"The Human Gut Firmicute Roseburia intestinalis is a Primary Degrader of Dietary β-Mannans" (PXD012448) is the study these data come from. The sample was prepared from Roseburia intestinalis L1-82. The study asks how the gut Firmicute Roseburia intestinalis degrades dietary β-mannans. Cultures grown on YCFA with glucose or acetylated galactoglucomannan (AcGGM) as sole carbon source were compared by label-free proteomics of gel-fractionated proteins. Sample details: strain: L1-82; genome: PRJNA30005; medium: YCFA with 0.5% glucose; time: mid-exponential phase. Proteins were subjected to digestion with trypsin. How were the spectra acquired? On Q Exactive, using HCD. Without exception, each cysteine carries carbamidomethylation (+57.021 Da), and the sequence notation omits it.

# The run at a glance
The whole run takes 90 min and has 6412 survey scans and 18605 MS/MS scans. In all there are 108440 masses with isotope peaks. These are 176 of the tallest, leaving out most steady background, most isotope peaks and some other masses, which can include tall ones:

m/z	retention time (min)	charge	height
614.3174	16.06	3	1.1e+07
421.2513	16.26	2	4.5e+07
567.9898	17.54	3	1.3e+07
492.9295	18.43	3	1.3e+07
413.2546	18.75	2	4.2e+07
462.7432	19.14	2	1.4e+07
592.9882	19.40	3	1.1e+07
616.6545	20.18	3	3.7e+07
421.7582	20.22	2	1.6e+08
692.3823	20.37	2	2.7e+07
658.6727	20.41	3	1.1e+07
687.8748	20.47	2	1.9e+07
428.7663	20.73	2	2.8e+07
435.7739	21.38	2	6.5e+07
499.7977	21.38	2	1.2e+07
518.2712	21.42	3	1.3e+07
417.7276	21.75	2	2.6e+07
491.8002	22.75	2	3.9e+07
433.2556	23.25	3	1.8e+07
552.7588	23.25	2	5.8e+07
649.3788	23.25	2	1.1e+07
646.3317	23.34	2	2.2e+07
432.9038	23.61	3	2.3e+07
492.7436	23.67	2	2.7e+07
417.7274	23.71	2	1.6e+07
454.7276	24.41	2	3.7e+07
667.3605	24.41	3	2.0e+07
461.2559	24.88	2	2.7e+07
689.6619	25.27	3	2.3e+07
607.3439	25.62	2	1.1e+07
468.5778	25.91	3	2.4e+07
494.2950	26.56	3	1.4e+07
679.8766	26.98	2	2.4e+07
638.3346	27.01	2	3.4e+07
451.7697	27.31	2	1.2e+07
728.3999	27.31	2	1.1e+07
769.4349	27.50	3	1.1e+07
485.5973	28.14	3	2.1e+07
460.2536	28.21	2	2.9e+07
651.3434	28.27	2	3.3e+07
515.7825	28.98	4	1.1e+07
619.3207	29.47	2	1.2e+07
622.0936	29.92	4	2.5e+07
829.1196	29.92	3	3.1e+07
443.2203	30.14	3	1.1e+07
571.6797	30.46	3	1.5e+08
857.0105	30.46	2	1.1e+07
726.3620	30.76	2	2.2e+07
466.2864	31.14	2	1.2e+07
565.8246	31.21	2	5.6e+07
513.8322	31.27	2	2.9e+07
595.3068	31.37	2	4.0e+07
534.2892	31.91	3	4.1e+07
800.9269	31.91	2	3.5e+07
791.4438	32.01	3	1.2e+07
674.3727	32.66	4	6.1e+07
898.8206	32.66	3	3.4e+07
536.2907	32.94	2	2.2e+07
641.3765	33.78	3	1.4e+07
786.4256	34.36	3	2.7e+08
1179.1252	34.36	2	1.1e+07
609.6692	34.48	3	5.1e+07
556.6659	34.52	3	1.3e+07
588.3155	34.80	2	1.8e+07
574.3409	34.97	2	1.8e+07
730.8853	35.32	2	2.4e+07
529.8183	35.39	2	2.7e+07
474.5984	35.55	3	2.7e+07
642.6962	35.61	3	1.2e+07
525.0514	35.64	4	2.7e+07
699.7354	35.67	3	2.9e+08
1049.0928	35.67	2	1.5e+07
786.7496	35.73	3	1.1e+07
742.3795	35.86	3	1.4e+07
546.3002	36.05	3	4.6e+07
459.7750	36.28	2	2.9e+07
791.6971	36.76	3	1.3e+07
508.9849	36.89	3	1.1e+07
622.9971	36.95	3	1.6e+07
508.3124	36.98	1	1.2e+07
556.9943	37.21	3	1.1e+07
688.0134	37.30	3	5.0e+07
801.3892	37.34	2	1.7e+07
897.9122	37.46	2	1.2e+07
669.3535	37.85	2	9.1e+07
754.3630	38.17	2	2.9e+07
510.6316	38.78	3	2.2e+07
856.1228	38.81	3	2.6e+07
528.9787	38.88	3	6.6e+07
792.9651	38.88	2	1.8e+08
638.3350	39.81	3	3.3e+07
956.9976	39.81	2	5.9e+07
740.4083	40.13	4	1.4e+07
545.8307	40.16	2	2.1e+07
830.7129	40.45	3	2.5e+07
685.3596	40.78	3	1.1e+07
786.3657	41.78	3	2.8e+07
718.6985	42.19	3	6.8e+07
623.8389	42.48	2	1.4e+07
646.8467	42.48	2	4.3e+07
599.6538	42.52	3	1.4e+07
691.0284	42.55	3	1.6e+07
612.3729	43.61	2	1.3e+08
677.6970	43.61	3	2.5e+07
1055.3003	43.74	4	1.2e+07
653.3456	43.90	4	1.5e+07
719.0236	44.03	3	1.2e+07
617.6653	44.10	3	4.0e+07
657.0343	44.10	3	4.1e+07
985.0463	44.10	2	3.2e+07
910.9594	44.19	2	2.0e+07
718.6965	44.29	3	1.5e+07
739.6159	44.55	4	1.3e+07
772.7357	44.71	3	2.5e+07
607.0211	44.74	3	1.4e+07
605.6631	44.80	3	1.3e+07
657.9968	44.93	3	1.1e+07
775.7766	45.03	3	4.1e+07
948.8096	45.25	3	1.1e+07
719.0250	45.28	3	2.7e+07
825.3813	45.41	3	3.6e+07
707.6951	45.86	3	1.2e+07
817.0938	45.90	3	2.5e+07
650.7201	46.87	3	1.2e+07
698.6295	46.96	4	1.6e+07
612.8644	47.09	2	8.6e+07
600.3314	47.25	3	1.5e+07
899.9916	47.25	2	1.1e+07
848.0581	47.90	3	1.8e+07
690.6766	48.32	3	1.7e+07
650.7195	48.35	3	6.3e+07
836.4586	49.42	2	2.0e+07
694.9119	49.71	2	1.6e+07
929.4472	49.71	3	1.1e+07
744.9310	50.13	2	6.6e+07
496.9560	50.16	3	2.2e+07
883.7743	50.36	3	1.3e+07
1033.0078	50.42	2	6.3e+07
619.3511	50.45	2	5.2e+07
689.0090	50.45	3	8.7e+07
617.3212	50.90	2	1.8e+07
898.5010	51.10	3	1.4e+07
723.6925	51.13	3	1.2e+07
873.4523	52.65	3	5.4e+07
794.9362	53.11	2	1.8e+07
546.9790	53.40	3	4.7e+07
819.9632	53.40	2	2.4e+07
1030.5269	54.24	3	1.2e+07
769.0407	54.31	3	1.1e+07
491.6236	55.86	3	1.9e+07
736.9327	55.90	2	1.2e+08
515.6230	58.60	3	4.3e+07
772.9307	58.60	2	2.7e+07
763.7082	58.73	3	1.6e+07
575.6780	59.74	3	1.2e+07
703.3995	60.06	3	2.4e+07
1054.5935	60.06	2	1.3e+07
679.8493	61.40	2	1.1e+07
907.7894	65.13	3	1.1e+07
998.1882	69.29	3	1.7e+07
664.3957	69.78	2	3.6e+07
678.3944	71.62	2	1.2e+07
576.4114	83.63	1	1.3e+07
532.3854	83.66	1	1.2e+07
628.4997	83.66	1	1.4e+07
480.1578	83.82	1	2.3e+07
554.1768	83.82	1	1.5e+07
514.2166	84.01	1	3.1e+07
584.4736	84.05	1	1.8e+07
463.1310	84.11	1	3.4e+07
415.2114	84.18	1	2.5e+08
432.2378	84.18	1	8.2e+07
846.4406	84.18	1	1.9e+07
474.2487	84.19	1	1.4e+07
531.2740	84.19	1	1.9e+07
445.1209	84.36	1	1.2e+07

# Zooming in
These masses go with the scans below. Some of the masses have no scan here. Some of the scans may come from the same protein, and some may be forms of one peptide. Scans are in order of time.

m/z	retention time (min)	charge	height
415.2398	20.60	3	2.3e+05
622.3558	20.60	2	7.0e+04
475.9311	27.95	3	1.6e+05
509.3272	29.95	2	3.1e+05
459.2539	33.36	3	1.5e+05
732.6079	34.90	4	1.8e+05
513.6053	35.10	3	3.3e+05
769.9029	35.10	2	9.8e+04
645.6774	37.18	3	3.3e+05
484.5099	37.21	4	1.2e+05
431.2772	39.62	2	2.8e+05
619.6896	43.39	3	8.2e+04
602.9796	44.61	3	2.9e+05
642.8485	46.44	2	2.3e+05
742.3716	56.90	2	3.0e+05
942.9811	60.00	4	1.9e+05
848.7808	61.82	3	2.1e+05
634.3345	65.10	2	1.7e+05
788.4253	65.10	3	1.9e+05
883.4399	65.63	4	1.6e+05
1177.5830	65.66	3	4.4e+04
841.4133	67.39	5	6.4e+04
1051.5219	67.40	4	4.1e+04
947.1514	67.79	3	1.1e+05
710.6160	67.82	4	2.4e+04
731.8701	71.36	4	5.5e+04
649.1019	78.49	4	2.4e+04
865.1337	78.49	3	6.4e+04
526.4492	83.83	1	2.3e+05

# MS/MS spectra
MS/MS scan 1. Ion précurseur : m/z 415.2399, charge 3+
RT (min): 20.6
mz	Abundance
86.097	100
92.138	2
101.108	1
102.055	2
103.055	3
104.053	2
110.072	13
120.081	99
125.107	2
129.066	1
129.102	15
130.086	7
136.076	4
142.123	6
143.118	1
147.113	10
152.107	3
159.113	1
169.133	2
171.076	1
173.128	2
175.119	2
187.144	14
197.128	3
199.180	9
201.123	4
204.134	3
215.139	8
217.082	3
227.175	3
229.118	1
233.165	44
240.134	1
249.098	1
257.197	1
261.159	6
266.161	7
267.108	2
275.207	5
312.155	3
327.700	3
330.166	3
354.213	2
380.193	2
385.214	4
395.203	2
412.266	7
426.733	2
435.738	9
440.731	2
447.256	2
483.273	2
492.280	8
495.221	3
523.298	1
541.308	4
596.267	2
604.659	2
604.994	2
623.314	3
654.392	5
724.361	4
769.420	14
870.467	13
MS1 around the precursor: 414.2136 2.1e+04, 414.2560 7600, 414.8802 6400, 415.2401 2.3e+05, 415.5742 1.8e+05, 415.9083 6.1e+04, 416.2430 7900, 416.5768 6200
Fragment assignments:
ion	m/z
y(1)	147.113
y(2)	275.207
y(3)	412.266
y(4)	541.308
y(5)	654.392
y(5)²⁺	327.700
y(6)	769.420
y(6)²⁺	385.214
y(7)	870.467
y(7)²⁺	435.738
y(8)²⁺	492.280
b(2)	261.159
y(1)-H2O	129.102
y(1)-NH3	130.086
y(2)-H2O	257.197
y(4)-H2O	523.298
y(7)-H2O²⁺	426.733
y(8)-H2O²⁺	483.273
a(2)	233.165
internal LT-CO	187.144
internal LT-H2O	197.128
internal IL-CO	199.180
internal DI-CO	201.123
internal LT	215.139
internal TD	217.082
internal IL	227.175
internal DI	229.118
internal EH-H2O	249.098
internal HK	266.161
internal EH	267.108
internal LTD-H2O	312.155
internal LTD	330.166
internal IEH	380.193
internal EHK	395.203
internal DIEH	495.221
L/I immonium	86.097
K immonium	101.108
E immonium	102.055
H immonium	110.072
F immonium	120.081
What it could be:
- FILTDIEHKK	confident
Source protein: Ribonuclease 3 (rnc, C7GEW3)

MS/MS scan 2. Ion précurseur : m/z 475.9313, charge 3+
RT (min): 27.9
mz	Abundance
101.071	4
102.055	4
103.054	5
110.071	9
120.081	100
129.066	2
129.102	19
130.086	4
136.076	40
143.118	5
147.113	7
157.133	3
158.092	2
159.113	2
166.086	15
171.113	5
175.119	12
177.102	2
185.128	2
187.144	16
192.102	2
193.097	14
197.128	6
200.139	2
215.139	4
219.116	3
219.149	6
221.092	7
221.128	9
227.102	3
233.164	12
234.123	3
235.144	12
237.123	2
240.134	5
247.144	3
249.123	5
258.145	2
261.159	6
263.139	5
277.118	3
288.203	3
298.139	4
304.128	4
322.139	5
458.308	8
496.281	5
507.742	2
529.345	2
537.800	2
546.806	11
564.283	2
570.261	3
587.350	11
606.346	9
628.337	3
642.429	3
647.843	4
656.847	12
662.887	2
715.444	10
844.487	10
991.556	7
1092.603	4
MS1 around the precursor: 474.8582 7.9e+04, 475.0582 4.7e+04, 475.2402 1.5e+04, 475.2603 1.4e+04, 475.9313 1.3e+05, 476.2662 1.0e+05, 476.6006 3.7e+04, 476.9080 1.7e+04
Fragment assignments:
ion	m/z
y(1)	175.119
y(2)	288.203
y(4)	458.308
y(5)	587.350
y(6)	715.444
y(7)	844.487
y(8)	991.556
y(8)²⁺	496.281
y(9)	1092.603
y(9)²⁺	546.806
y(10)²⁺	628.337
y(11)²⁺	656.847
b(2)	171.113
y(1)-NH3	158.092
y(9)-H2O²⁺	537.800
y(11)-H2O²⁺	647.843
b(5)-H2O	564.283
a(2)	143.118
internal GY-CO	193.097
internal GY	221.092
internal TF-CO	221.128
internal EK-H2O	240.134
internal TF	249.123
internal EK	258.145
internal FE	277.118
internal GYT-H2O	304.128
internal GYT	322.139
E immonium	102.055
F immonium	120.081
Y immonium	136.076
What it could be:
- IGYTFEKEGLLR	confident
Source protein: Ribonuclease 3 (rnc, C7GEW3)

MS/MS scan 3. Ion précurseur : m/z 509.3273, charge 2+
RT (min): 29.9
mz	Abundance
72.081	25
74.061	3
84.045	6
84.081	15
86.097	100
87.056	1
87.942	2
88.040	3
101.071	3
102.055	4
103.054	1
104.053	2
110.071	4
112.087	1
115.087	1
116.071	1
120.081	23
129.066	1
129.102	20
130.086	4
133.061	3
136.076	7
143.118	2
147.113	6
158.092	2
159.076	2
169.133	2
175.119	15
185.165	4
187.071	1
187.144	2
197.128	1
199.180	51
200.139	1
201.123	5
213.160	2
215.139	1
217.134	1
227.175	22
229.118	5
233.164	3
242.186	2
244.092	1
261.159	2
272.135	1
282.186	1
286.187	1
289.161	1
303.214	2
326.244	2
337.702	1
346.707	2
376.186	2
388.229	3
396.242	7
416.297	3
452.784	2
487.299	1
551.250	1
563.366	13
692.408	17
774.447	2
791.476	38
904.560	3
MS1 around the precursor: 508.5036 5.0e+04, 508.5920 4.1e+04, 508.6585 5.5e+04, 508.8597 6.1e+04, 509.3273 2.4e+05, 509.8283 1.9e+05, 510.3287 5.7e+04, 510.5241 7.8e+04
Fragment assignments:
ion	m/z
y(1)	175.119
y(2)	303.214
y(3)	416.297
y(4)	563.366
y(4)²⁺	282.186
y(5)	692.408
y(5)²⁺	346.707
y(6)	791.476
y(6)²⁺	396.242
y(7)	904.560
y(7)²⁺	452.784
b(2)	227.175
b(3)	326.244
y(1)-NH3	158.092
y(2)-NH3	286.187
y(5)-H2O²⁺	337.702
y(6)-NH3	774.447
a(2)	199.180
internal IV-CO	185.165
internal VE-CO	201.123
internal IV	213.160
internal VE	229.118
internal FL-CO	233.164
internal LK	242.186
internal FL	261.159
internal VEF	376.186
V immonium	72.081
E-H2O immonium	84.045
K-NH3 immonium	84.081
L/I immonium	86.097
E immonium	102.055
R-NH3 immonium	112.087
F immonium	120.081
What it could be:
- LIVEFLKR	confident
Source protein: Cytosol non-specific dipeptidase (pepD_2, A0AAQ2UDT3)

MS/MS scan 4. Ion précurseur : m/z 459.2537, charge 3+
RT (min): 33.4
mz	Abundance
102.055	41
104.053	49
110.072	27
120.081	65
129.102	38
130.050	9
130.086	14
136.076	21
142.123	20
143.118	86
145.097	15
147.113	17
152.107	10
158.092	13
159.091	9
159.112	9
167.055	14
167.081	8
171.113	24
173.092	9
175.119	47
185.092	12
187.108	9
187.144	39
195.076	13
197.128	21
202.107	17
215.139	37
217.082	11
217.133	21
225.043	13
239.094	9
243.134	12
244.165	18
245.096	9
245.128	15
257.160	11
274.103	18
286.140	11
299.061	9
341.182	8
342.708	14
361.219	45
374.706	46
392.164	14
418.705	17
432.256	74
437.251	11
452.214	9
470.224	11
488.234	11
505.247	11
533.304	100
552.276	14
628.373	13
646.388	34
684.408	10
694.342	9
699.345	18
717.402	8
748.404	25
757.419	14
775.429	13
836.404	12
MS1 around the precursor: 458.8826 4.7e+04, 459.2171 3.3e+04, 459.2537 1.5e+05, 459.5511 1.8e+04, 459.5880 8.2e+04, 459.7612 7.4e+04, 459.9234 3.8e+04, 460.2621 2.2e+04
Fragment assignments:
ion	m/z
y(1)	175.119
y(3)	361.219
y(4)	432.256
y(5)	533.304
y(6)	646.388
y(7)	775.429
b(2)	215.139
b(5)	488.234
y(1)-NH3	158.092
y(2)-NH3	257.160
y(6)-H2O	628.373
y(7)-H2O	757.419
b(2)-H2O	197.128
b(5)-H2O	470.224
a(2)	187.144
internal TDG	274.103
internal DGL	286.140
E immonium	102.055
What it could be:
- LTTDGLELTASVR	confident
Source protein: Cytosol non-specific dipeptidase (pepD_2, A0AAQ2UDT3)

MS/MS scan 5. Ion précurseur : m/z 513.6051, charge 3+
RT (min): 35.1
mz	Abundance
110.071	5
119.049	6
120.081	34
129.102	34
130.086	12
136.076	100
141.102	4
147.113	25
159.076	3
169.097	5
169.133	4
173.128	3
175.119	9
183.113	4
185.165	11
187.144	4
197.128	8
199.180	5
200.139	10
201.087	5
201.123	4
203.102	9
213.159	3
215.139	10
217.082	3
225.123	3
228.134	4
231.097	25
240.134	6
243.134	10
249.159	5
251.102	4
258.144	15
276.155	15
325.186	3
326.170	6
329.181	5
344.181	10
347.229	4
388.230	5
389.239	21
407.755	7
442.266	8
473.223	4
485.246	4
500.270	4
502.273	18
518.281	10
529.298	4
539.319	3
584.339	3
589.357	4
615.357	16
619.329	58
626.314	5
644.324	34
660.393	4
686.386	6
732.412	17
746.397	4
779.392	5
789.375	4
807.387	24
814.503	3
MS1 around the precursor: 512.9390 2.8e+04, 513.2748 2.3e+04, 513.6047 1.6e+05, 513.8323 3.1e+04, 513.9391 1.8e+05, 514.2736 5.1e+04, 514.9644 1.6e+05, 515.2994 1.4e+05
Fragment assignments:
ion	m/z
y(1)	147.113
y(2)	276.155
y(3)	389.239
y(4)	518.281
y(5)	619.329
y(6)	732.412
b(2)	200.139
b(3)	329.181
b(4)	442.266
b(5)	529.298
b(6)	644.324
b(7)	807.387
y(1)-H2O	129.102
y(1)-NH3	130.086
y(2)-H2O	258.144
y(4)-H2O	500.270
b(2)-NH3	183.113
b(6)-H2O	626.314
b(7)-H2O	789.375
a(7)	779.392
internal LS-CO	173.128
internal IT-CO	187.144
internal IT-H2O	197.128
internal AE	201.087
internal LS	201.123
internal TE-CO	203.102
internal IT	215.139
internal EL-H2O	225.123
internal TE	231.097
internal EL	243.134
internal ITE-H2O	326.170
internal ITE	344.181
internal TELE	473.223
Y immonium	136.076
What it could be:
- KAELSDYITELEK	confident
Source protein: Cytosol non-specific dipeptidase (pepD_2, A0AAQ2UDT3)

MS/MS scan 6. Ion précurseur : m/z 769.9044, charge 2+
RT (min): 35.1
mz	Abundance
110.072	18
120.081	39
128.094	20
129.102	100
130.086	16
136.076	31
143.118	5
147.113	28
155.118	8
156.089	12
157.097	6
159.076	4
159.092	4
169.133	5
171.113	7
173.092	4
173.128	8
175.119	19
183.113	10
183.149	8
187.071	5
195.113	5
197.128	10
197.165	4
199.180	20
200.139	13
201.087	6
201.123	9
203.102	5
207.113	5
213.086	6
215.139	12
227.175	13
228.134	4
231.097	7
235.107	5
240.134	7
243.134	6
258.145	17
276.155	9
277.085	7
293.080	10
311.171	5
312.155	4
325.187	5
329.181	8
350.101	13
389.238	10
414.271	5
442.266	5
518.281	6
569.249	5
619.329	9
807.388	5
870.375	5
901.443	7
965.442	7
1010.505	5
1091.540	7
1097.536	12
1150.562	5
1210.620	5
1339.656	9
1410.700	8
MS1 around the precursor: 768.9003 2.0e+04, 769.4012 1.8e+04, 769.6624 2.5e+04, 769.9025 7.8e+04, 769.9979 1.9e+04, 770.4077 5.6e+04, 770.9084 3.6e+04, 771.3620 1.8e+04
Same neutral mass as scan 5, in a different charge state and at about the same time. Recurring here: that scan's b(3), b(4), b(7), y(1), y(2), y(3), y(4) and y(5).
Fragment assignments:
ion	m/z
y(1)	147.113
y(2)	276.155
y(3)	389.238
y(4)	518.281
y(5)	619.329
y(8)	1010.505
y(9)	1097.536
y(10)	1210.620
y(11)	1339.656
y(12)	1410.700
b(2)	200.139
b(3)	329.181
b(4)	442.266
b(7)	807.388
b(10)	1150.562
y(1)-H2O	129.102
y(1)-NH3	130.086
y(2)-H2O	258.145
b(2)-NH3	183.113
b(3)-H2O	311.171
b(3)-NH3	312.155
a(4)	414.271
Y immonium	136.076
What it could be:
- KAELSDYITELEK	confident
Source protein: Cytosol non-specific dipeptidase (pepD_2, A0AAQ2UDT3)

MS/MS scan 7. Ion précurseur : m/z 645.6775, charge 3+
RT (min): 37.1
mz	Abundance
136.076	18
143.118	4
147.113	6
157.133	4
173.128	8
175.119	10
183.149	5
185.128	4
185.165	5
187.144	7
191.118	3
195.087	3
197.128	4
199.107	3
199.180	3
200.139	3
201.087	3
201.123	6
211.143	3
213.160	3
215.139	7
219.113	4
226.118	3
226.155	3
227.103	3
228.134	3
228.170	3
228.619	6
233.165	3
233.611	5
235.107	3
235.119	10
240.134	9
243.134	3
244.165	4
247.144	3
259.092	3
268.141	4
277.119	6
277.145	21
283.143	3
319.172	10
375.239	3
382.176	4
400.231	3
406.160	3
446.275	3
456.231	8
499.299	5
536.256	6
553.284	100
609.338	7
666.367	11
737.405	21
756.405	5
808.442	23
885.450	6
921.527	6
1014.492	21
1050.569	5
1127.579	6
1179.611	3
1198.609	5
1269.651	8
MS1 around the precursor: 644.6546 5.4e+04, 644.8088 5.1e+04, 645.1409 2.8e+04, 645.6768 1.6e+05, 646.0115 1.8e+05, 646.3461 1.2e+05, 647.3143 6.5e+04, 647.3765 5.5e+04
Fragment assignments:
ion	m/z
y(1)	175.119
y(3)	319.172
y(4)	456.231
y(4)²⁺	228.619
y(5)	553.284
y(5)²⁺	277.145
y(6)	666.367
y(7)	737.405
y(8)	808.442
y(9)	921.527
y(10)	1050.569
y(11)	1179.611
b(2)	228.170
b(3)	375.239
b(4)	446.275
b(5)	609.338
b(6)	756.405
b(7)	885.450
b(8)	1014.492
b(9)	1127.579
b(10)	1198.609
b(11)	1269.651
y(5)-NH3	536.256
y(5)-H2O²⁺	268.141
b(2)-NH3	211.143
internal LA-CO	157.133
internal LA	185.128
internal FA-CO	191.118
internal HG	195.087
internal EL-CO	215.139
internal FA	219.113
internal AY	235.107
internal PH	235.119
internal EL	243.134
internal VF	247.144
internal EE	259.092
internal FE	277.119
internal FAY	382.176
internal FEE	406.160
Y immonium	136.076
What it could be:
- KVFAYFEELAAIPHGSR	confident
Source protein: Cytosol non-specific dipeptidase (pepD_2, A0AAQ2UDT3)

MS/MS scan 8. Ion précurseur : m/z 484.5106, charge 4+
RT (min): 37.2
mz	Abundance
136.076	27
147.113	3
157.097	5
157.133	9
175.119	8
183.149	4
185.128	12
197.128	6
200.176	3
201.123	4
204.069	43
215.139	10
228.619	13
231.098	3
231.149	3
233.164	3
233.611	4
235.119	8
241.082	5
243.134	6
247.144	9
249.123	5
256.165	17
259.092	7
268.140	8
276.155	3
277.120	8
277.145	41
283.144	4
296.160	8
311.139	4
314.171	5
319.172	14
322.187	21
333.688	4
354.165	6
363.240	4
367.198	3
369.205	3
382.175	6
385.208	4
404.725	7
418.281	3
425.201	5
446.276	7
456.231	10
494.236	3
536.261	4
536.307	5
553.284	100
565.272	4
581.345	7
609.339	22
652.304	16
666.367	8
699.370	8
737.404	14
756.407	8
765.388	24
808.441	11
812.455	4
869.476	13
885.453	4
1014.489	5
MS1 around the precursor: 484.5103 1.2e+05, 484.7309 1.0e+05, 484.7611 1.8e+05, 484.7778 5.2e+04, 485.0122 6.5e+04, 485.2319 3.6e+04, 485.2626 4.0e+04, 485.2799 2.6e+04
Same neutral mass as scan 7, in a different charge state and at about the same time. The peaks in common include that scan's y(3), y(4), y(4)²⁺, y(5), y(5)²⁺, y(6), y(7) and y(8).
Fragment assignments:
ion	m/z
y(1)	175.119
y(3)	319.172
y(4)	456.231
y(4)²⁺	228.619
y(5)	553.284
y(5)²⁺	277.145
y(6)	666.367
y(6)²⁺	333.688
y(7)	737.404
y(7)²⁺	369.205
y(8)	808.441
y(8)²⁺	404.725
b(4)	446.276
b(5)	609.339
b(6)	756.407
b(7)	885.453
b(8)	1014.489
y(5)-NH3	536.261
y(5)-H2O²⁺	268.140
a(2)	200.176
a(4)	418.281
a(5)	581.345
internal LA-CO	157.133
internal LA	185.128
internal EL-CO	215.139
internal EE-CO	231.098
internal PH	235.119
internal EE-H2O	241.082
internal EL	243.134
internal VF	247.144
internal FE-CO	249.123
internal LAA	256.165
internal EE	259.092
internal FE	277.120
internal YF-CO	283.144
internal ELA-H2O	296.160
internal YF	311.139
internal ELA	314.171
internal FAY	382.175
internal ELAA	385.208
Y immonium	136.076
What it could be:
- KVFAYFEELAAIPHGSR	confident
Source protein: Cytosol non-specific dipeptidase (pepD_2, A0AAQ2UDT3)
Probable second peptide in the scan: VGIYFLEK (2+, m/z 484.78): y(1) 147.113, b(2) 157.097, y(2) 276.155, y(4) 536.307, y(5) 699.370, y(6) 812.455, y(7) 869.476

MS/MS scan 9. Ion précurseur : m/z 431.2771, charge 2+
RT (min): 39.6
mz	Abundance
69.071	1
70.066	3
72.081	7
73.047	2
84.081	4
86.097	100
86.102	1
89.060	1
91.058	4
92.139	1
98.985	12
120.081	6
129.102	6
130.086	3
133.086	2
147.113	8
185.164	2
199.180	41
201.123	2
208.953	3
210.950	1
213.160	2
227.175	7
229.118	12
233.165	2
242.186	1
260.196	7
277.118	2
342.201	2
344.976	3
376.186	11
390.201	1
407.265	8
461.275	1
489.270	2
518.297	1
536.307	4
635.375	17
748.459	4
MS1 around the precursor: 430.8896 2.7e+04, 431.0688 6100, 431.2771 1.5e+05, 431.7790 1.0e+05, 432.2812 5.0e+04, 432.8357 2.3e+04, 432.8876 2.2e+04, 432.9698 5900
Relative to scan 3, the neutral mass is about 156.10 Da lighter. Recurring here: that scan's b(2). Shifted by that mass: scan 3's y(2) to 147.113 (y(1) here), y(3) to 260.196 (y(2) here), y(4) to 407.265 (y(3) here), y(5) to 536.307 (y(4) here), y(6) to 635.375 (y(5) here).
Fragment assignments:
ion	m/z
y(1)	147.113
y(2)	260.196
y(3)	407.265
y(4)	536.307
y(5)	635.375
y(6)	748.459
b(2)	227.175
y(1)-H2O	129.102
y(1)-NH3	130.086
y(2)-H2O	242.186
y(4)-H2O	518.297
a(2)	199.180
internal IV-CO	185.164
internal VE-CO	201.123
internal IV	213.160
internal VE	229.118
internal EF	277.118
internal IVE	342.201
internal VEF	376.186
internal EFL	390.201
internal IVEF	489.270
V immonium	72.081
K-NH3 immonium	84.081
L/I immonium	86.097
F immonium	120.081
What it could be:
- LIVEFLK	confident
Source protein: Cytosol non-specific dipeptidase (pepD_2, A0AAQ2UDT3)

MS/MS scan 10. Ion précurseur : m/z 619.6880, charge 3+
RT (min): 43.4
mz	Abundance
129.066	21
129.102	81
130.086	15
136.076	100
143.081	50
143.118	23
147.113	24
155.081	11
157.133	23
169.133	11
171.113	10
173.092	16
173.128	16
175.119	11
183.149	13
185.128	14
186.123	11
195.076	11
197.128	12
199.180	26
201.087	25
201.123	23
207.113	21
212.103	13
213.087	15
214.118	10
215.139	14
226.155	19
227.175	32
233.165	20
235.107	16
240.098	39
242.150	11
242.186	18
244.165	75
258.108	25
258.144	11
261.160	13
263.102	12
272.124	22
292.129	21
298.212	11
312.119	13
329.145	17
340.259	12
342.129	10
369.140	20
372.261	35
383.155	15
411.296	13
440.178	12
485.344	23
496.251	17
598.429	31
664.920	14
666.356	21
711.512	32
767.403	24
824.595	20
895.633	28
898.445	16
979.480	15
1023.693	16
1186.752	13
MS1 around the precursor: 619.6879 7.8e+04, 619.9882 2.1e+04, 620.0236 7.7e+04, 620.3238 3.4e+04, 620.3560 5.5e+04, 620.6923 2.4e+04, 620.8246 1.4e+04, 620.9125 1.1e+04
Fragment assignments:
ion	m/z
y(1)	147.113
y(2)	244.165
y(3)	372.261
y(4)	485.344
y(5)	598.429
y(6)	711.512
y(7)	824.595
y(8)	895.633
y(9)	1023.693
y(10)	1186.752
y(12)²⁺	664.920
b(2)	143.081
b(3)	272.124
y(1)-H2O	129.102
y(1)-NH3	130.086
y(2)-H2O	226.155
b(4)-NH3	383.155
internal ALL	298.212
internal AEQ	329.145
internal LLL	340.259
internal ALLL	411.296
Y immonium	136.076
What it could be:
- AAEQEAAYQALLLLKPK	confident
Source protein: Ribonuclease 3 (rnc, C7GEW3)

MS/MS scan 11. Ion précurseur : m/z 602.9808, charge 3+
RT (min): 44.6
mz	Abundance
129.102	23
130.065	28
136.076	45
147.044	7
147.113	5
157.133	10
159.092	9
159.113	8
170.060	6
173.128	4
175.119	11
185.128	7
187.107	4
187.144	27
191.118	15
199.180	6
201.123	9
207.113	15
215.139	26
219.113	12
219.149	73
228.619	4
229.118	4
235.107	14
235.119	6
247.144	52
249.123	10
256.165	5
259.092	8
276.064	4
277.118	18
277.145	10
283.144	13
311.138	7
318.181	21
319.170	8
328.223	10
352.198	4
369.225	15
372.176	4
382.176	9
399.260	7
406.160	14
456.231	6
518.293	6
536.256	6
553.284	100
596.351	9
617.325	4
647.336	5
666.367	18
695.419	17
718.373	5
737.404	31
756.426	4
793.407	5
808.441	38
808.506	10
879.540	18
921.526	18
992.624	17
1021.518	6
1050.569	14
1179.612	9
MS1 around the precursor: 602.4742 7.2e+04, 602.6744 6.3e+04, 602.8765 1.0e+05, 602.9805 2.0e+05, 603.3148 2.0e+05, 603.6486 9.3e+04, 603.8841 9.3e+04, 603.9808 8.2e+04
Compared with scan 7, this peptide measures about 128.09 Da lighter. The peaks in common include that scan's y(5), y(5)²⁺, y(6), y(7), y(8), y(9), y(10) and y(11). Moved by the same mass: that scan's b(3) to 247.144 (b(2) here), b(4) to 318.181 (b(3) here).
Fragment assignments:
ion	m/z
y(1)	175.119
y(3)	319.170
y(4)	456.231
y(4)²⁺	228.619
y(5)	553.284
y(5)²⁺	277.145
y(6)	666.367
y(7)	737.404
y(8)	808.441
y(9)	921.526
y(10)	1050.569
y(11)	1179.612
b(2)	247.144
b(3)	318.181
y(5)-NH3	536.256
a(2)	219.149
internal LA-CO	157.133
internal LA	185.128
internal FA-CO	191.118
internal AY-CO	207.113
internal FA	219.113
internal AY	235.107
internal PH	235.119
internal FE-CO	249.123
internal LAA	256.165
internal EE	259.092
internal FE	277.118
internal YF-CO	283.144
internal YF	311.138
internal EEL	372.176
internal FAY	382.176
internal FEE	406.160
Y immonium	136.076
What it could be:
- VFAYFEELAAIPHGSR	confident
Source protein: Cytosol non-specific dipeptidase (pepD_2, A0AAQ2UDT3)

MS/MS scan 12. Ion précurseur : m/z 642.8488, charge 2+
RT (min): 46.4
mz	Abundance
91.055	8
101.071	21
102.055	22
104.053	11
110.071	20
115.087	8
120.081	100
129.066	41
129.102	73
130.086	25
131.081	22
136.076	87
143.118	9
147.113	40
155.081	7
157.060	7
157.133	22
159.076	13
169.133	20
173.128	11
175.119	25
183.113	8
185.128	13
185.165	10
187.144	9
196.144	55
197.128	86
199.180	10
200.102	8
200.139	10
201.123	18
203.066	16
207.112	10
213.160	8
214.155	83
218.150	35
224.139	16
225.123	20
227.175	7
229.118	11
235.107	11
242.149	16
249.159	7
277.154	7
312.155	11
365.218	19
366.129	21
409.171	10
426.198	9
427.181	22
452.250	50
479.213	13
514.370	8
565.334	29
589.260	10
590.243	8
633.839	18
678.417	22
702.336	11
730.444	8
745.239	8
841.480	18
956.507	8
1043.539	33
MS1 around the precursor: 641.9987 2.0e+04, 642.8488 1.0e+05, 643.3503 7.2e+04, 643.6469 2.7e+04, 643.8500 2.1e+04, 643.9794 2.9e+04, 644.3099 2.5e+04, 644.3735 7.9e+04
Fragment assignments:
ion	m/z
y(1)	147.113
y(2)	218.150
y(3)	365.218
y(4)	452.250
y(5)	565.334
y(6)	678.417
y(7)	841.480
y(8)	956.507
y(9)	1043.539
b(2)	242.149
y(1)-H2O	129.102
y(1)-NH3	130.086
y(2)-H2O	200.139
y(2)-NH3	201.123
b(2)-H2O	224.139
b(2)-NH3	225.123
b(3)-NH3	312.155
b(4)-H2O	426.198
b(4)-NH3	427.181
b(5)-H2O	589.260
b(5)-NH3	590.243
a(1)	101.071
a(2)	214.155
p-H2O²⁺	633.839
internal LI-CO	199.180
internal SD	203.066
internal SF-CO	207.112
internal LI	227.175
internal SF	235.107
internal YL-CO	249.159
internal YL	277.154
internal SDY	366.129
internal ISDY	479.213
F immonium	120.081
Y immonium	136.076
What it could be:
- QISDYLISFAK	confident
Source protein: Cytosol non-specific dipeptidase (pepD_2, A0AAQ2UDT3)

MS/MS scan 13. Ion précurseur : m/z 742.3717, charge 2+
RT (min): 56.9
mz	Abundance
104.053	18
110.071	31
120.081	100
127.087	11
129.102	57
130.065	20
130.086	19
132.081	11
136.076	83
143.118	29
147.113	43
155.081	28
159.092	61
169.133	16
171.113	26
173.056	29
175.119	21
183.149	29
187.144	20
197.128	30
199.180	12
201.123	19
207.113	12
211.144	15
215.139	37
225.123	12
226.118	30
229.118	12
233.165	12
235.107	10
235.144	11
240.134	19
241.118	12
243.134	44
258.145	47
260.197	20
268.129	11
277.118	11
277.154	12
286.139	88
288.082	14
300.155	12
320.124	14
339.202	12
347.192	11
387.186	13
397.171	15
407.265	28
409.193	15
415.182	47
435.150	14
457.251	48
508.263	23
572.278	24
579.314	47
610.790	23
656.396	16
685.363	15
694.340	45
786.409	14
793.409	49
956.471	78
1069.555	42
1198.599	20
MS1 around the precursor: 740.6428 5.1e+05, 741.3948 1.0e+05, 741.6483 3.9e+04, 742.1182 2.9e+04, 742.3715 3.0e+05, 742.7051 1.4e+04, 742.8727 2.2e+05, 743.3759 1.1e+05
Fragment assignments:
ion	m/z
y(1)	147.113
y(2)	260.197
y(3)	407.265
y(5)	579.314
y(6)	694.340
y(7)	793.409
y(8)	956.471
y(9)	1069.555
y(10)	1198.599
b(2)	173.056
b(3)	286.139
b(4)	415.182
y(1)-H2O	129.102
y(1)-NH3	130.086
b(3)-H2O	268.129
b(4)-H2O	397.171
a(3)	258.145
a(4)	387.186
internal GL-CO	143.118
internal GL	171.113
internal LE-CO	215.139
internal LE-H2O	225.123
internal LE	243.134
internal LY	277.154
internal DGD	288.082
internal GLE	300.155
internal GDF	320.124
internal DGDF	435.150
F immonium	120.081
Y immonium	136.076
What it could be:
- DGLELYVDGDFLK	confident
Source protein: Cytosol non-specific dipeptidase (pepD_2, A0AAQ2UDT3)

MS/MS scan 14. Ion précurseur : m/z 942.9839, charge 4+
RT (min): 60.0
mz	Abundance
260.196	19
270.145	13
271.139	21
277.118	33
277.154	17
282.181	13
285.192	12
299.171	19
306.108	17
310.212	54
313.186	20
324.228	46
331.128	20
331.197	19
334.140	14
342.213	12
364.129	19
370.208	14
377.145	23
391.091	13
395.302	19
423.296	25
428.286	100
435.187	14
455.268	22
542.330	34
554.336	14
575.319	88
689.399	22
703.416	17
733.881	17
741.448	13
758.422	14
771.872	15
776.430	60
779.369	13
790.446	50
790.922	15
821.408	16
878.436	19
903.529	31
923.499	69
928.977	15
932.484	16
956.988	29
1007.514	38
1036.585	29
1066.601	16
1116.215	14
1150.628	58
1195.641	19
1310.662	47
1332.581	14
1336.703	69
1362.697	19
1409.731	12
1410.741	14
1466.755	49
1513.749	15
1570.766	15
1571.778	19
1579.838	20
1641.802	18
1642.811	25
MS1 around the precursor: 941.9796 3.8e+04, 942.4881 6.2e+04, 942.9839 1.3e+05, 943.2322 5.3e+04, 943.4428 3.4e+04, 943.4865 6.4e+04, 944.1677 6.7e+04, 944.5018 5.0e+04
Fragment assignments: no ion series assigned
What it could be: no peptide assigned

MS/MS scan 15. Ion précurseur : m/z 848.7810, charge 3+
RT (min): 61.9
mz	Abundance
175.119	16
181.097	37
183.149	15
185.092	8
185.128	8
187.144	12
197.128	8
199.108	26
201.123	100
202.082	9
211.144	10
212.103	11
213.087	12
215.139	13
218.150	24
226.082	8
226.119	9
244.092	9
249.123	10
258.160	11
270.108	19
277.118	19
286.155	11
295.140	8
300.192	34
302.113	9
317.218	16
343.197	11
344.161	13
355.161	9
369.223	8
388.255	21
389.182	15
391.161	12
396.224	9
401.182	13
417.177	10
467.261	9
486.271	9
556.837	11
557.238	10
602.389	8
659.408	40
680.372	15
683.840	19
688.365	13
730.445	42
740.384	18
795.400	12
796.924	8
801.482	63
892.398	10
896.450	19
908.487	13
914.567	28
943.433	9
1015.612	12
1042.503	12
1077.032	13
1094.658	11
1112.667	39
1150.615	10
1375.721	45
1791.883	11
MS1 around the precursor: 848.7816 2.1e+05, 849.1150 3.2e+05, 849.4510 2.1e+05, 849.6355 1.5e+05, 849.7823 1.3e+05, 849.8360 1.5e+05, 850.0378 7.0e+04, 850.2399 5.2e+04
Fragment assignments: no ion series assigned
What it could be: no reliable match

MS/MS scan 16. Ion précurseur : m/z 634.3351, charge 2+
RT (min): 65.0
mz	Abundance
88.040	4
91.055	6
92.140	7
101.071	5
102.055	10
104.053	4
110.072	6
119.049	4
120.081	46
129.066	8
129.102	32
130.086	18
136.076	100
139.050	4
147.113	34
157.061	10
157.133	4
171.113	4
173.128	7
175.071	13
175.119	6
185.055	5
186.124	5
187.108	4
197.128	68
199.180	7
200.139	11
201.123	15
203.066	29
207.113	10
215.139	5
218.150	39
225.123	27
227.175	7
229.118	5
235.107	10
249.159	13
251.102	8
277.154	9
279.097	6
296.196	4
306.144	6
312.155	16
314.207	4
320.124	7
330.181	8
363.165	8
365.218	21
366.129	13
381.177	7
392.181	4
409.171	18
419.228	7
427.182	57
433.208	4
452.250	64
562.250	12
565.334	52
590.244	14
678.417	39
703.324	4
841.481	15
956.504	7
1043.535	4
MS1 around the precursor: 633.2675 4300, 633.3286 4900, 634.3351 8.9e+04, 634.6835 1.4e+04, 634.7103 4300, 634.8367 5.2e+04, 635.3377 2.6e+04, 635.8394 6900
Relative to scan 12, this peptide measures about 17.03 Da lighter. Shared peaks include that scan's y(2), y(3), y(4), y(5), y(6), y(7), y(8) and y(9). Moved by the same mass: that scan's b(2) to 225.123.
Fragment assignments:
ion	m/z
y(1)	147.113
y(2)	218.150
y(3)	365.218
y(4)	452.250
y(5)	565.334
y(6)	678.417
y(7)	841.481
y(8)	956.504
y(9)	1043.535
b(2)	225.123
b(3)	312.155
b(4)	427.182
b(5)	590.244
b(6)	703.324
y(1)-H2O	129.102
y(1)-NH3	130.086
y(2)-H2O	200.139
y(2)-NH3	201.123
b(2)-H2O	207.113
b(4)-H2O	409.171
a(2)	197.128
a(5)	562.250
internal SD-CO	175.071
internal SD-H2O	185.055
internal LI-CO	199.180
internal SD	203.066
internal LI	227.175
internal SF	235.107
internal YL-CO	249.159
internal DY-CO	251.102
internal YL	277.154
internal DY	279.097
internal LIS-H2O	296.196
internal SFA	306.144
internal LIS	314.207
internal SDY	366.129
internal DYL	392.181
internal ISFA	419.228
D immonium	88.040
Q immonium	101.071
F immonium	120.081
Y immonium	136.076
What it could be:
- (pyro)-QISDYLISFAK	confident
Source protein: Cytosol non-specific dipeptidase (pepD_2, A0AAQ2UDT3)

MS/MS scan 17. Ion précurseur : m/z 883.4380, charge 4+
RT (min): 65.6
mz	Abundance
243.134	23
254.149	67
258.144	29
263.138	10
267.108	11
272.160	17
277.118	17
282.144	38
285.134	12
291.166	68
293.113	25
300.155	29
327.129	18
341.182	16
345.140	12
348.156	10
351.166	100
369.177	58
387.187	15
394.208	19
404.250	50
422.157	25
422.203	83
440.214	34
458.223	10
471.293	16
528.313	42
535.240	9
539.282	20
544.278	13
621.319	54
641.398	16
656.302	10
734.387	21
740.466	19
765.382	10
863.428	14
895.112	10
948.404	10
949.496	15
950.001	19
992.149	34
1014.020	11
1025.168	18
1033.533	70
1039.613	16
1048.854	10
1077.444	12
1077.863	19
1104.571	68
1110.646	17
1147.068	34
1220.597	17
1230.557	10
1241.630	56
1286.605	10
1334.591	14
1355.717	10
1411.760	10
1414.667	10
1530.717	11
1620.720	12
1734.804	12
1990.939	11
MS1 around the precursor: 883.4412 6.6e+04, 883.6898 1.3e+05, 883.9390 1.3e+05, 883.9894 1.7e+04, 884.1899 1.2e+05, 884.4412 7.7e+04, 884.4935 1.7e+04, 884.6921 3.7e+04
Fragment assignments:
ion	m/z
y(3)	291.166
y(4)	404.250
y(7)	734.387
y(8)	863.428
y(10)	1033.533
y(11)	1104.571
y(12)	1241.630
y(12)²⁺	621.319
y(18)²⁺	949.496
y(19)²⁺	1014.020
y(21)²⁺	1147.068
y(22)²⁺	1220.597
y(26)³⁺	992.149
y(27)³⁺	1025.168
y(28)³⁺	1048.854
y(29)³⁺	1077.863
b(3)	300.155
b(4)	387.187
b(5)	458.223
y(11)-NH3²⁺	544.278
b(3)-H2O	282.144
b(4)-H2O	369.177
b(5)-H2O	440.214
b(6)-H2O	539.282
a(3)	272.160
internal EL	243.134
internal GIS	258.144
internal VY	263.138
internal HE	267.108
internal FE	277.118
internal FH	285.134
internal YE	293.113
internal FEA	348.156
internal YEE	422.157
internal YEEL	535.240
y(18)²⁺ isotope	950.001
What it could be:
- EGISAVYEELFHEEPVFEAIHAGLECGILSGK	probable
Source protein: Cytosol non-specific dipeptidase (pepD_2, A0AAQ2UDT3)

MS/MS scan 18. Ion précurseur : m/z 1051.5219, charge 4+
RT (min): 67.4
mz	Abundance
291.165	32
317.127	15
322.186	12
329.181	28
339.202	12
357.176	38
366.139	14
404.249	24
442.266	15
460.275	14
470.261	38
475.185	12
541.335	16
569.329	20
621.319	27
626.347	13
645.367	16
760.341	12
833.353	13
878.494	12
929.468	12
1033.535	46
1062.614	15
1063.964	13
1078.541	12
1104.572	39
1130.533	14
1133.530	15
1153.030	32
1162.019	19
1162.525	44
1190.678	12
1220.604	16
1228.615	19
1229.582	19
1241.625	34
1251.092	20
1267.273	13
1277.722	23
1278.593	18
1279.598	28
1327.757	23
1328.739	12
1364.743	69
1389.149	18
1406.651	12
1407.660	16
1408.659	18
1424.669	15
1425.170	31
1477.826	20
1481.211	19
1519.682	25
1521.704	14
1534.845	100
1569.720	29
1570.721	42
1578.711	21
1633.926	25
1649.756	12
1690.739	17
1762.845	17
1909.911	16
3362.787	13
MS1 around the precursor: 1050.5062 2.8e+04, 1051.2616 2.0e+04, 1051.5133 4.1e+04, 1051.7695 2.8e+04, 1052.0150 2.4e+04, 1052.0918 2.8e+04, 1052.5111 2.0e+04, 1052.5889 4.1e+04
Fragment assignments:
ion	m/z
y(3)	291.165
y(4)	404.249
y(10)	1033.535
y(11)	1104.572
y(12)	1241.625
y(12)²⁺	621.319
y(20)²⁺	1078.541
y(22)²⁺	1220.604
b(12)	1228.615
b(15)	1649.756
b(16)	1762.845
b(17)	1909.911
b(20)²⁺	1153.030
b(22)²⁺	1251.092
b(24)²⁺	1389.149
b(25)²⁺	1424.669
b(26)²⁺	1481.211
internal AIH	322.186
internal GISA	329.181
b(25)²⁺ isotope	1425.170
What it could be:
- AESDIREGISAVYEELFHEEPVFEAIHAGLECGILSGK as its M+1 isotope	probable
Source protein: Cytosol non-specific dipeptidase (pepD_2, A0AAQ2UDT3)

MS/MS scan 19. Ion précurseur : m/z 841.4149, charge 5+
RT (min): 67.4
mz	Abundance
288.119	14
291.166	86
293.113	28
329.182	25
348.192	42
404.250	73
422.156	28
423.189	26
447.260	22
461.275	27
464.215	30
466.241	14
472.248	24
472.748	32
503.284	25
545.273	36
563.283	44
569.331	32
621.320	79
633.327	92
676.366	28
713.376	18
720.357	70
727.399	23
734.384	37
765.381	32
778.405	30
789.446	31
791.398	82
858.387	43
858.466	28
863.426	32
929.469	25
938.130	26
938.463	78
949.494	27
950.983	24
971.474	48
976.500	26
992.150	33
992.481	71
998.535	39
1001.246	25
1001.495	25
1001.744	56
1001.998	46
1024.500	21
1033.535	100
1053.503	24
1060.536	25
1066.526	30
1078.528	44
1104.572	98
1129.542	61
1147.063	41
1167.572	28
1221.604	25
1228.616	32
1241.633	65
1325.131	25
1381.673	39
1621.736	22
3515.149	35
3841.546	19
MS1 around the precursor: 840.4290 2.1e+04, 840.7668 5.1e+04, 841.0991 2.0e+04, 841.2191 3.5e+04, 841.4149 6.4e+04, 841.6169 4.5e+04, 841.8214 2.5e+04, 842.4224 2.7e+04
Fragment assignments:
ion	m/z
y(3)	291.166
y(4)	404.250
y(7)	734.384
y(8)	863.426
y(9)	976.500
y(10)	1033.535
y(11)	1104.572
y(12)	1241.633
y(12)²⁺	621.320
y(14)²⁺	713.376
y(18)²⁺	949.494
y(18)³⁺	633.327
y(20)²⁺	1078.528
y(21)²⁺	1147.063
y(26)³⁺	992.150
b(3)	288.119
b(8)	858.387
b(9)	971.474
b(11)	1129.542
b(12)	1228.616
internal YE	293.113
internal GISA	329.182
internal YEE	422.156
internal SDIR	472.248
y(26)³⁺ isotope	992.481
What it could be:
- AESDIREGISAVYEELFHEEPVFEAIHAGLECGILSGK as its M+1 isotope	probable
Source protein: Cytosol non-specific dipeptidase (pepD_2, A0AAQ2UDT3)

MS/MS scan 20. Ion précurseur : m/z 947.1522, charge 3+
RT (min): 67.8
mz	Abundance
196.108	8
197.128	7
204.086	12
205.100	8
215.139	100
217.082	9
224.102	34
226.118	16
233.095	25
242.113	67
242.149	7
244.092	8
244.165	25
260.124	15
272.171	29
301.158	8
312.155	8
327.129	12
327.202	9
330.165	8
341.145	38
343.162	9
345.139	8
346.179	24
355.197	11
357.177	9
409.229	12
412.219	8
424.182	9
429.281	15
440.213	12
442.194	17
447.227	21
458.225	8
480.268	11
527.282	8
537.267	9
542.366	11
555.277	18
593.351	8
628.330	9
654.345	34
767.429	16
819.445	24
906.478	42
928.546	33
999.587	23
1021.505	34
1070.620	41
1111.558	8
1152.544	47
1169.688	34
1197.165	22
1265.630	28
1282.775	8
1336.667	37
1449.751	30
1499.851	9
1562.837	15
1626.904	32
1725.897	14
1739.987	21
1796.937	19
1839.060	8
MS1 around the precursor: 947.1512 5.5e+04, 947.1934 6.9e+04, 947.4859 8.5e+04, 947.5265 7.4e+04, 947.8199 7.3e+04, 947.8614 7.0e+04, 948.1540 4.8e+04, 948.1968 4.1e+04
Fragment assignments:
ion	m/z
y(2)	272.171
y(3)	409.229
y(4)	480.268
y(5)	593.351
y(7)	819.445
y(8)	906.478
y(9)	1021.505
y(10)	1152.544
y(11)	1265.630
y(12)	1336.667
y(13)	1449.751
y(14)	1562.837
y(15)	1725.897
y(16)	1796.937
b(3)	260.124
b(3)-H2O	242.113
b(4)-H2O	355.197
b(5)-H2O	412.219
internal AVA	242.149
internal GVAV	327.202
internal LGGD	343.162
What it could be:
- GTTLGGDDGVAVAYILAIMDSPEIAHPR	confident
Source protein: Cytosol non-specific dipeptidase (pepD_2, A0AAQ2UDT3)
Probable second peptide in the scan: TLMTPQDTLVIGADTIVAAGSEILGKPK (3+, m/z 947.20): b(2) 215.139, y(2) 244.165, b(3) 346.179, y(4) 429.281, b(4) 447.227, y(5) 542.366, y(9) 928.546, y(10) 999.587, y(11) 1070.620, y(12) 1169.688, y(13) 1282.775, y(17) 1626.904, y(18) 1739.987, y(19) 1839.060

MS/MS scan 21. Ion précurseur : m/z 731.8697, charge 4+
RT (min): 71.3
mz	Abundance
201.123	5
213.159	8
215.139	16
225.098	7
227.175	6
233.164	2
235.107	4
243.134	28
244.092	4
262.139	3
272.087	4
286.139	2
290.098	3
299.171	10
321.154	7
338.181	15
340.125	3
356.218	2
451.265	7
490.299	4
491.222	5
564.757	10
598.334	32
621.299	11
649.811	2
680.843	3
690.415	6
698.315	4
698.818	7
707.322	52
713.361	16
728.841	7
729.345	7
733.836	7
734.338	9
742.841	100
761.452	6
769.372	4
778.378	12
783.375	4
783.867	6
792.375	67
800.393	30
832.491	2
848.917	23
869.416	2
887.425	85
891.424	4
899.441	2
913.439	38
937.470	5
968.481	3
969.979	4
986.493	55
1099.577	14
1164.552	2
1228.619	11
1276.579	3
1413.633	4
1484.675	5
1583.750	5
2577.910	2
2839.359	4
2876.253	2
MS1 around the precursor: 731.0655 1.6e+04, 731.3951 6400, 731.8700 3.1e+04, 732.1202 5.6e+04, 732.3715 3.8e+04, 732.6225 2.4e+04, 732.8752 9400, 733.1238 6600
Fragment assignments:
ion	m/z
y(2)	338.181
y(3)	451.265
y(4)	598.334
y(5)	713.361
y(6)	800.393
y(7)	887.425
y(8)	986.493
y(9)	1099.577
y(10)	1228.619
b(2)	225.098
b(3)	340.125
b(8)²⁺	491.222
b(9)²⁺	564.757
b(10)²⁺	621.299
b(11)²⁺	649.811
b(12)	1413.633
b(12)²⁺	707.322
b(13)	1484.675
b(13)²⁺	742.841
b(14)	1583.750
b(14)²⁺	792.375
b(15)²⁺	848.917
b(16)²⁺	913.439
b(17)²⁺	969.979
y(2)-NH3	321.154
y(7)-H2O	869.416
y(8)-H2O	968.481
b(12)-H2O²⁺	698.315
b(13)-H2O²⁺	733.836
b(14)-NH3²⁺	783.867
internal VL	213.159
internal LE-CO	215.139
internal LE	243.134
internal NE	244.092
internal SSD-H2O	272.087
internal LGD	286.139
internal SSD	290.098
internal LEI	356.218
b(13)-H2O²⁺ isotope	734.338
What it could be:
- HSDNERLEFLGDAVLEIVSSDFLYR	confident
Source protein: Ribonuclease 3 (rnc, C7GEW3)

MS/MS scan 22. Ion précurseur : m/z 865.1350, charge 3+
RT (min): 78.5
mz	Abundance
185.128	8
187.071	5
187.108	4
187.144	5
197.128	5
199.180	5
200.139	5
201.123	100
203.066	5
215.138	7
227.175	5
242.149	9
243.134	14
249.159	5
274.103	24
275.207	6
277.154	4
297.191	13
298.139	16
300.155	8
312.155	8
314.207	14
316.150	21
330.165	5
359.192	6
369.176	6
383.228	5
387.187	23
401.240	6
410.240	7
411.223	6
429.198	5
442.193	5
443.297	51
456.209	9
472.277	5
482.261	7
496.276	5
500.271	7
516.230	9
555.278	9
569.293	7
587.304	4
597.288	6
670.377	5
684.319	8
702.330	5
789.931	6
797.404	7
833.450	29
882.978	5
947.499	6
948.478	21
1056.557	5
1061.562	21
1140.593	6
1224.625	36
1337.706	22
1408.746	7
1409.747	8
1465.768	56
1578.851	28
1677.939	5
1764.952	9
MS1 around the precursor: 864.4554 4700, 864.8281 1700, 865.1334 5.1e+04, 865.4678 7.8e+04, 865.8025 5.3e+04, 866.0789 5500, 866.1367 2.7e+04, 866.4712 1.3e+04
Fragment assignments:
ion	m/z
y(2)	275.207
y(4)	443.297
y(8)	833.450
y(9)	948.478
y(10)	1061.562
y(11)	1224.625
y(12)	1337.706
y(13)	1408.746
y(14)	1465.768
y(15)	1578.851
y(15)²⁺	789.931
y(17)	1764.952
y(17)²⁺	882.978
y(18)²⁺	947.499
y(22)²⁺	1140.593
b(2)	201.123
b(3)	314.207
b(4)	401.240
b(6)	587.304
b(4)-H2O	383.228
b(6)-H2O	569.293
internal AL	185.128
internal DA	187.071
internal SV	187.108
internal IL-CO	199.180
internal AK	200.139
internal SD	203.066
internal LE-CO	215.138
internal IL	227.175
internal IGA	242.149
internal LE	243.134
internal IY-CO	249.159
internal SDA	274.103
internal IY	277.154
internal PAK	297.191
internal EPA	298.139
internal DAL	300.155
internal LES-H2O	312.155
internal LSD	316.150
internal LES	330.165
internal LSDA	387.187
internal DALE	429.198
y(13) isotope	1409.747
What it could be:
- SILSDALESVIGAIYLDGGFEPAKK	confident
Source protein: Ribonuclease 3 (rnc, C7GEW3)

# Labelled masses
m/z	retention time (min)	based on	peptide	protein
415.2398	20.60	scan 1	FILTDIEHKK	rnc
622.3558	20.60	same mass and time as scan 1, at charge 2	FILTDIEHKK	rnc
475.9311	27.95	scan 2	IGYTFEKEGLLR	rnc
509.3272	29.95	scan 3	LIVEFLKR	Cytosol non-specific dipeptidase (A0AAQ2UDT3)
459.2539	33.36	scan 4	LTTDGLELTASVR	Cytosol non-specific dipeptidase (A0AAQ2UDT3)
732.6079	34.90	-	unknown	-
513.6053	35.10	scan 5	KAELSDYITELEK	Cytosol non-specific dipeptidase (A0AAQ2UDT3)
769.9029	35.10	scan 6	KAELSDYITELEK	Cytosol non-specific dipeptidase (A0AAQ2UDT3)
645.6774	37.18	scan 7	KVFAYFEELAAIPHGSR	Cytosol non-specific dipeptidase (A0AAQ2UDT3)
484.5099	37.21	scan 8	KVFAYFEELAAIPHGSR	Cytosol non-specific dipeptidase (A0AAQ2UDT3)
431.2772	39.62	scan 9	LIVEFLK	Cytosol non-specific dipeptidase (A0AAQ2UDT3)
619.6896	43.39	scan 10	AAEQEAAYQALLLLKPK	rnc
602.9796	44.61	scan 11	VFAYFEELAAIPHGSR	Cytosol non-specific dipeptidase (A0AAQ2UDT3)
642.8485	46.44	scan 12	QISDYLISFAK	Cytosol non-specific dipeptidase (A0AAQ2UDT3)
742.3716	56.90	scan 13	DGLELYVDGDFLK	Cytosol non-specific dipeptidase (A0AAQ2UDT3)
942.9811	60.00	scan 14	unknown	-
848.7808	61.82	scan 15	unknown	-
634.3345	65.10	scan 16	(pyro)-QISDYLISFAK	Cytosol non-specific dipeptidase (A0AAQ2UDT3)
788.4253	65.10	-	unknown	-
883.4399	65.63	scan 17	EGISAVYEELFHEEPVFEAIHAGLECGILSGK	Cytosol non-specific dipeptidase (A0AAQ2UDT3)
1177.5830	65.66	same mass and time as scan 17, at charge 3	EGISAVYEELFHEEPVFEAIHAGLECGILSGK	Cytosol non-specific dipeptidase (A0AAQ2UDT3)
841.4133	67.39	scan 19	AESDIREGISAVYEELFHEEPVFEAIHAGLECGILSGK as its M+1 isotope	Cytosol non-specific dipeptidase (A0AAQ2UDT3)
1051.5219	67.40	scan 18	AESDIREGISAVYEELFHEEPVFEAIHAGLECGILSGK as its M+1 isotope	Cytosol non-specific dipeptidase (A0AAQ2UDT3)
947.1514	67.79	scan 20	GTTLGGDDGVAVAYILAIMDSPEIAHPR	Cytosol non-specific dipeptidase (A0AAQ2UDT3)
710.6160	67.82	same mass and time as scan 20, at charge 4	GTTLGGDDGVAVAYILAIMDSPEIAHPR	Cytosol non-specific dipeptidase (A0AAQ2UDT3)
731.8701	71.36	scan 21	HSDNERLEFLGDAVLEIVSSDFLYR	rnc
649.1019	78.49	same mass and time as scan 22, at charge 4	SILSDALESVIGAIYLDGGFEPAKK	rnc
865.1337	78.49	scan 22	SILSDALESVIGAIYLDGGFEPAKK	rnc
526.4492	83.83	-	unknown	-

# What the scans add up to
- Scans 1, 2, 10, 21 and 22: 5 peptides of Ribonuclease 3 (rnc, C7GEW3). These scans cover residues 11-22, 39-63, 115-139, 144-153 and 211-227 of its 228 residues.
- Scans 3, 4, 5, 6, 7, 8, 9, 11, 12, 13, 16, 17, 18, 19 and 20: 11 peptides of Cytosol non-specific dipeptidase (pepD_2, A0AAQ2UDT3). These scans cover residues 14-30, 34-44, 97-109, 112-139, 274-286, 355-367, 405-442 and 476-483 of its 485 residues.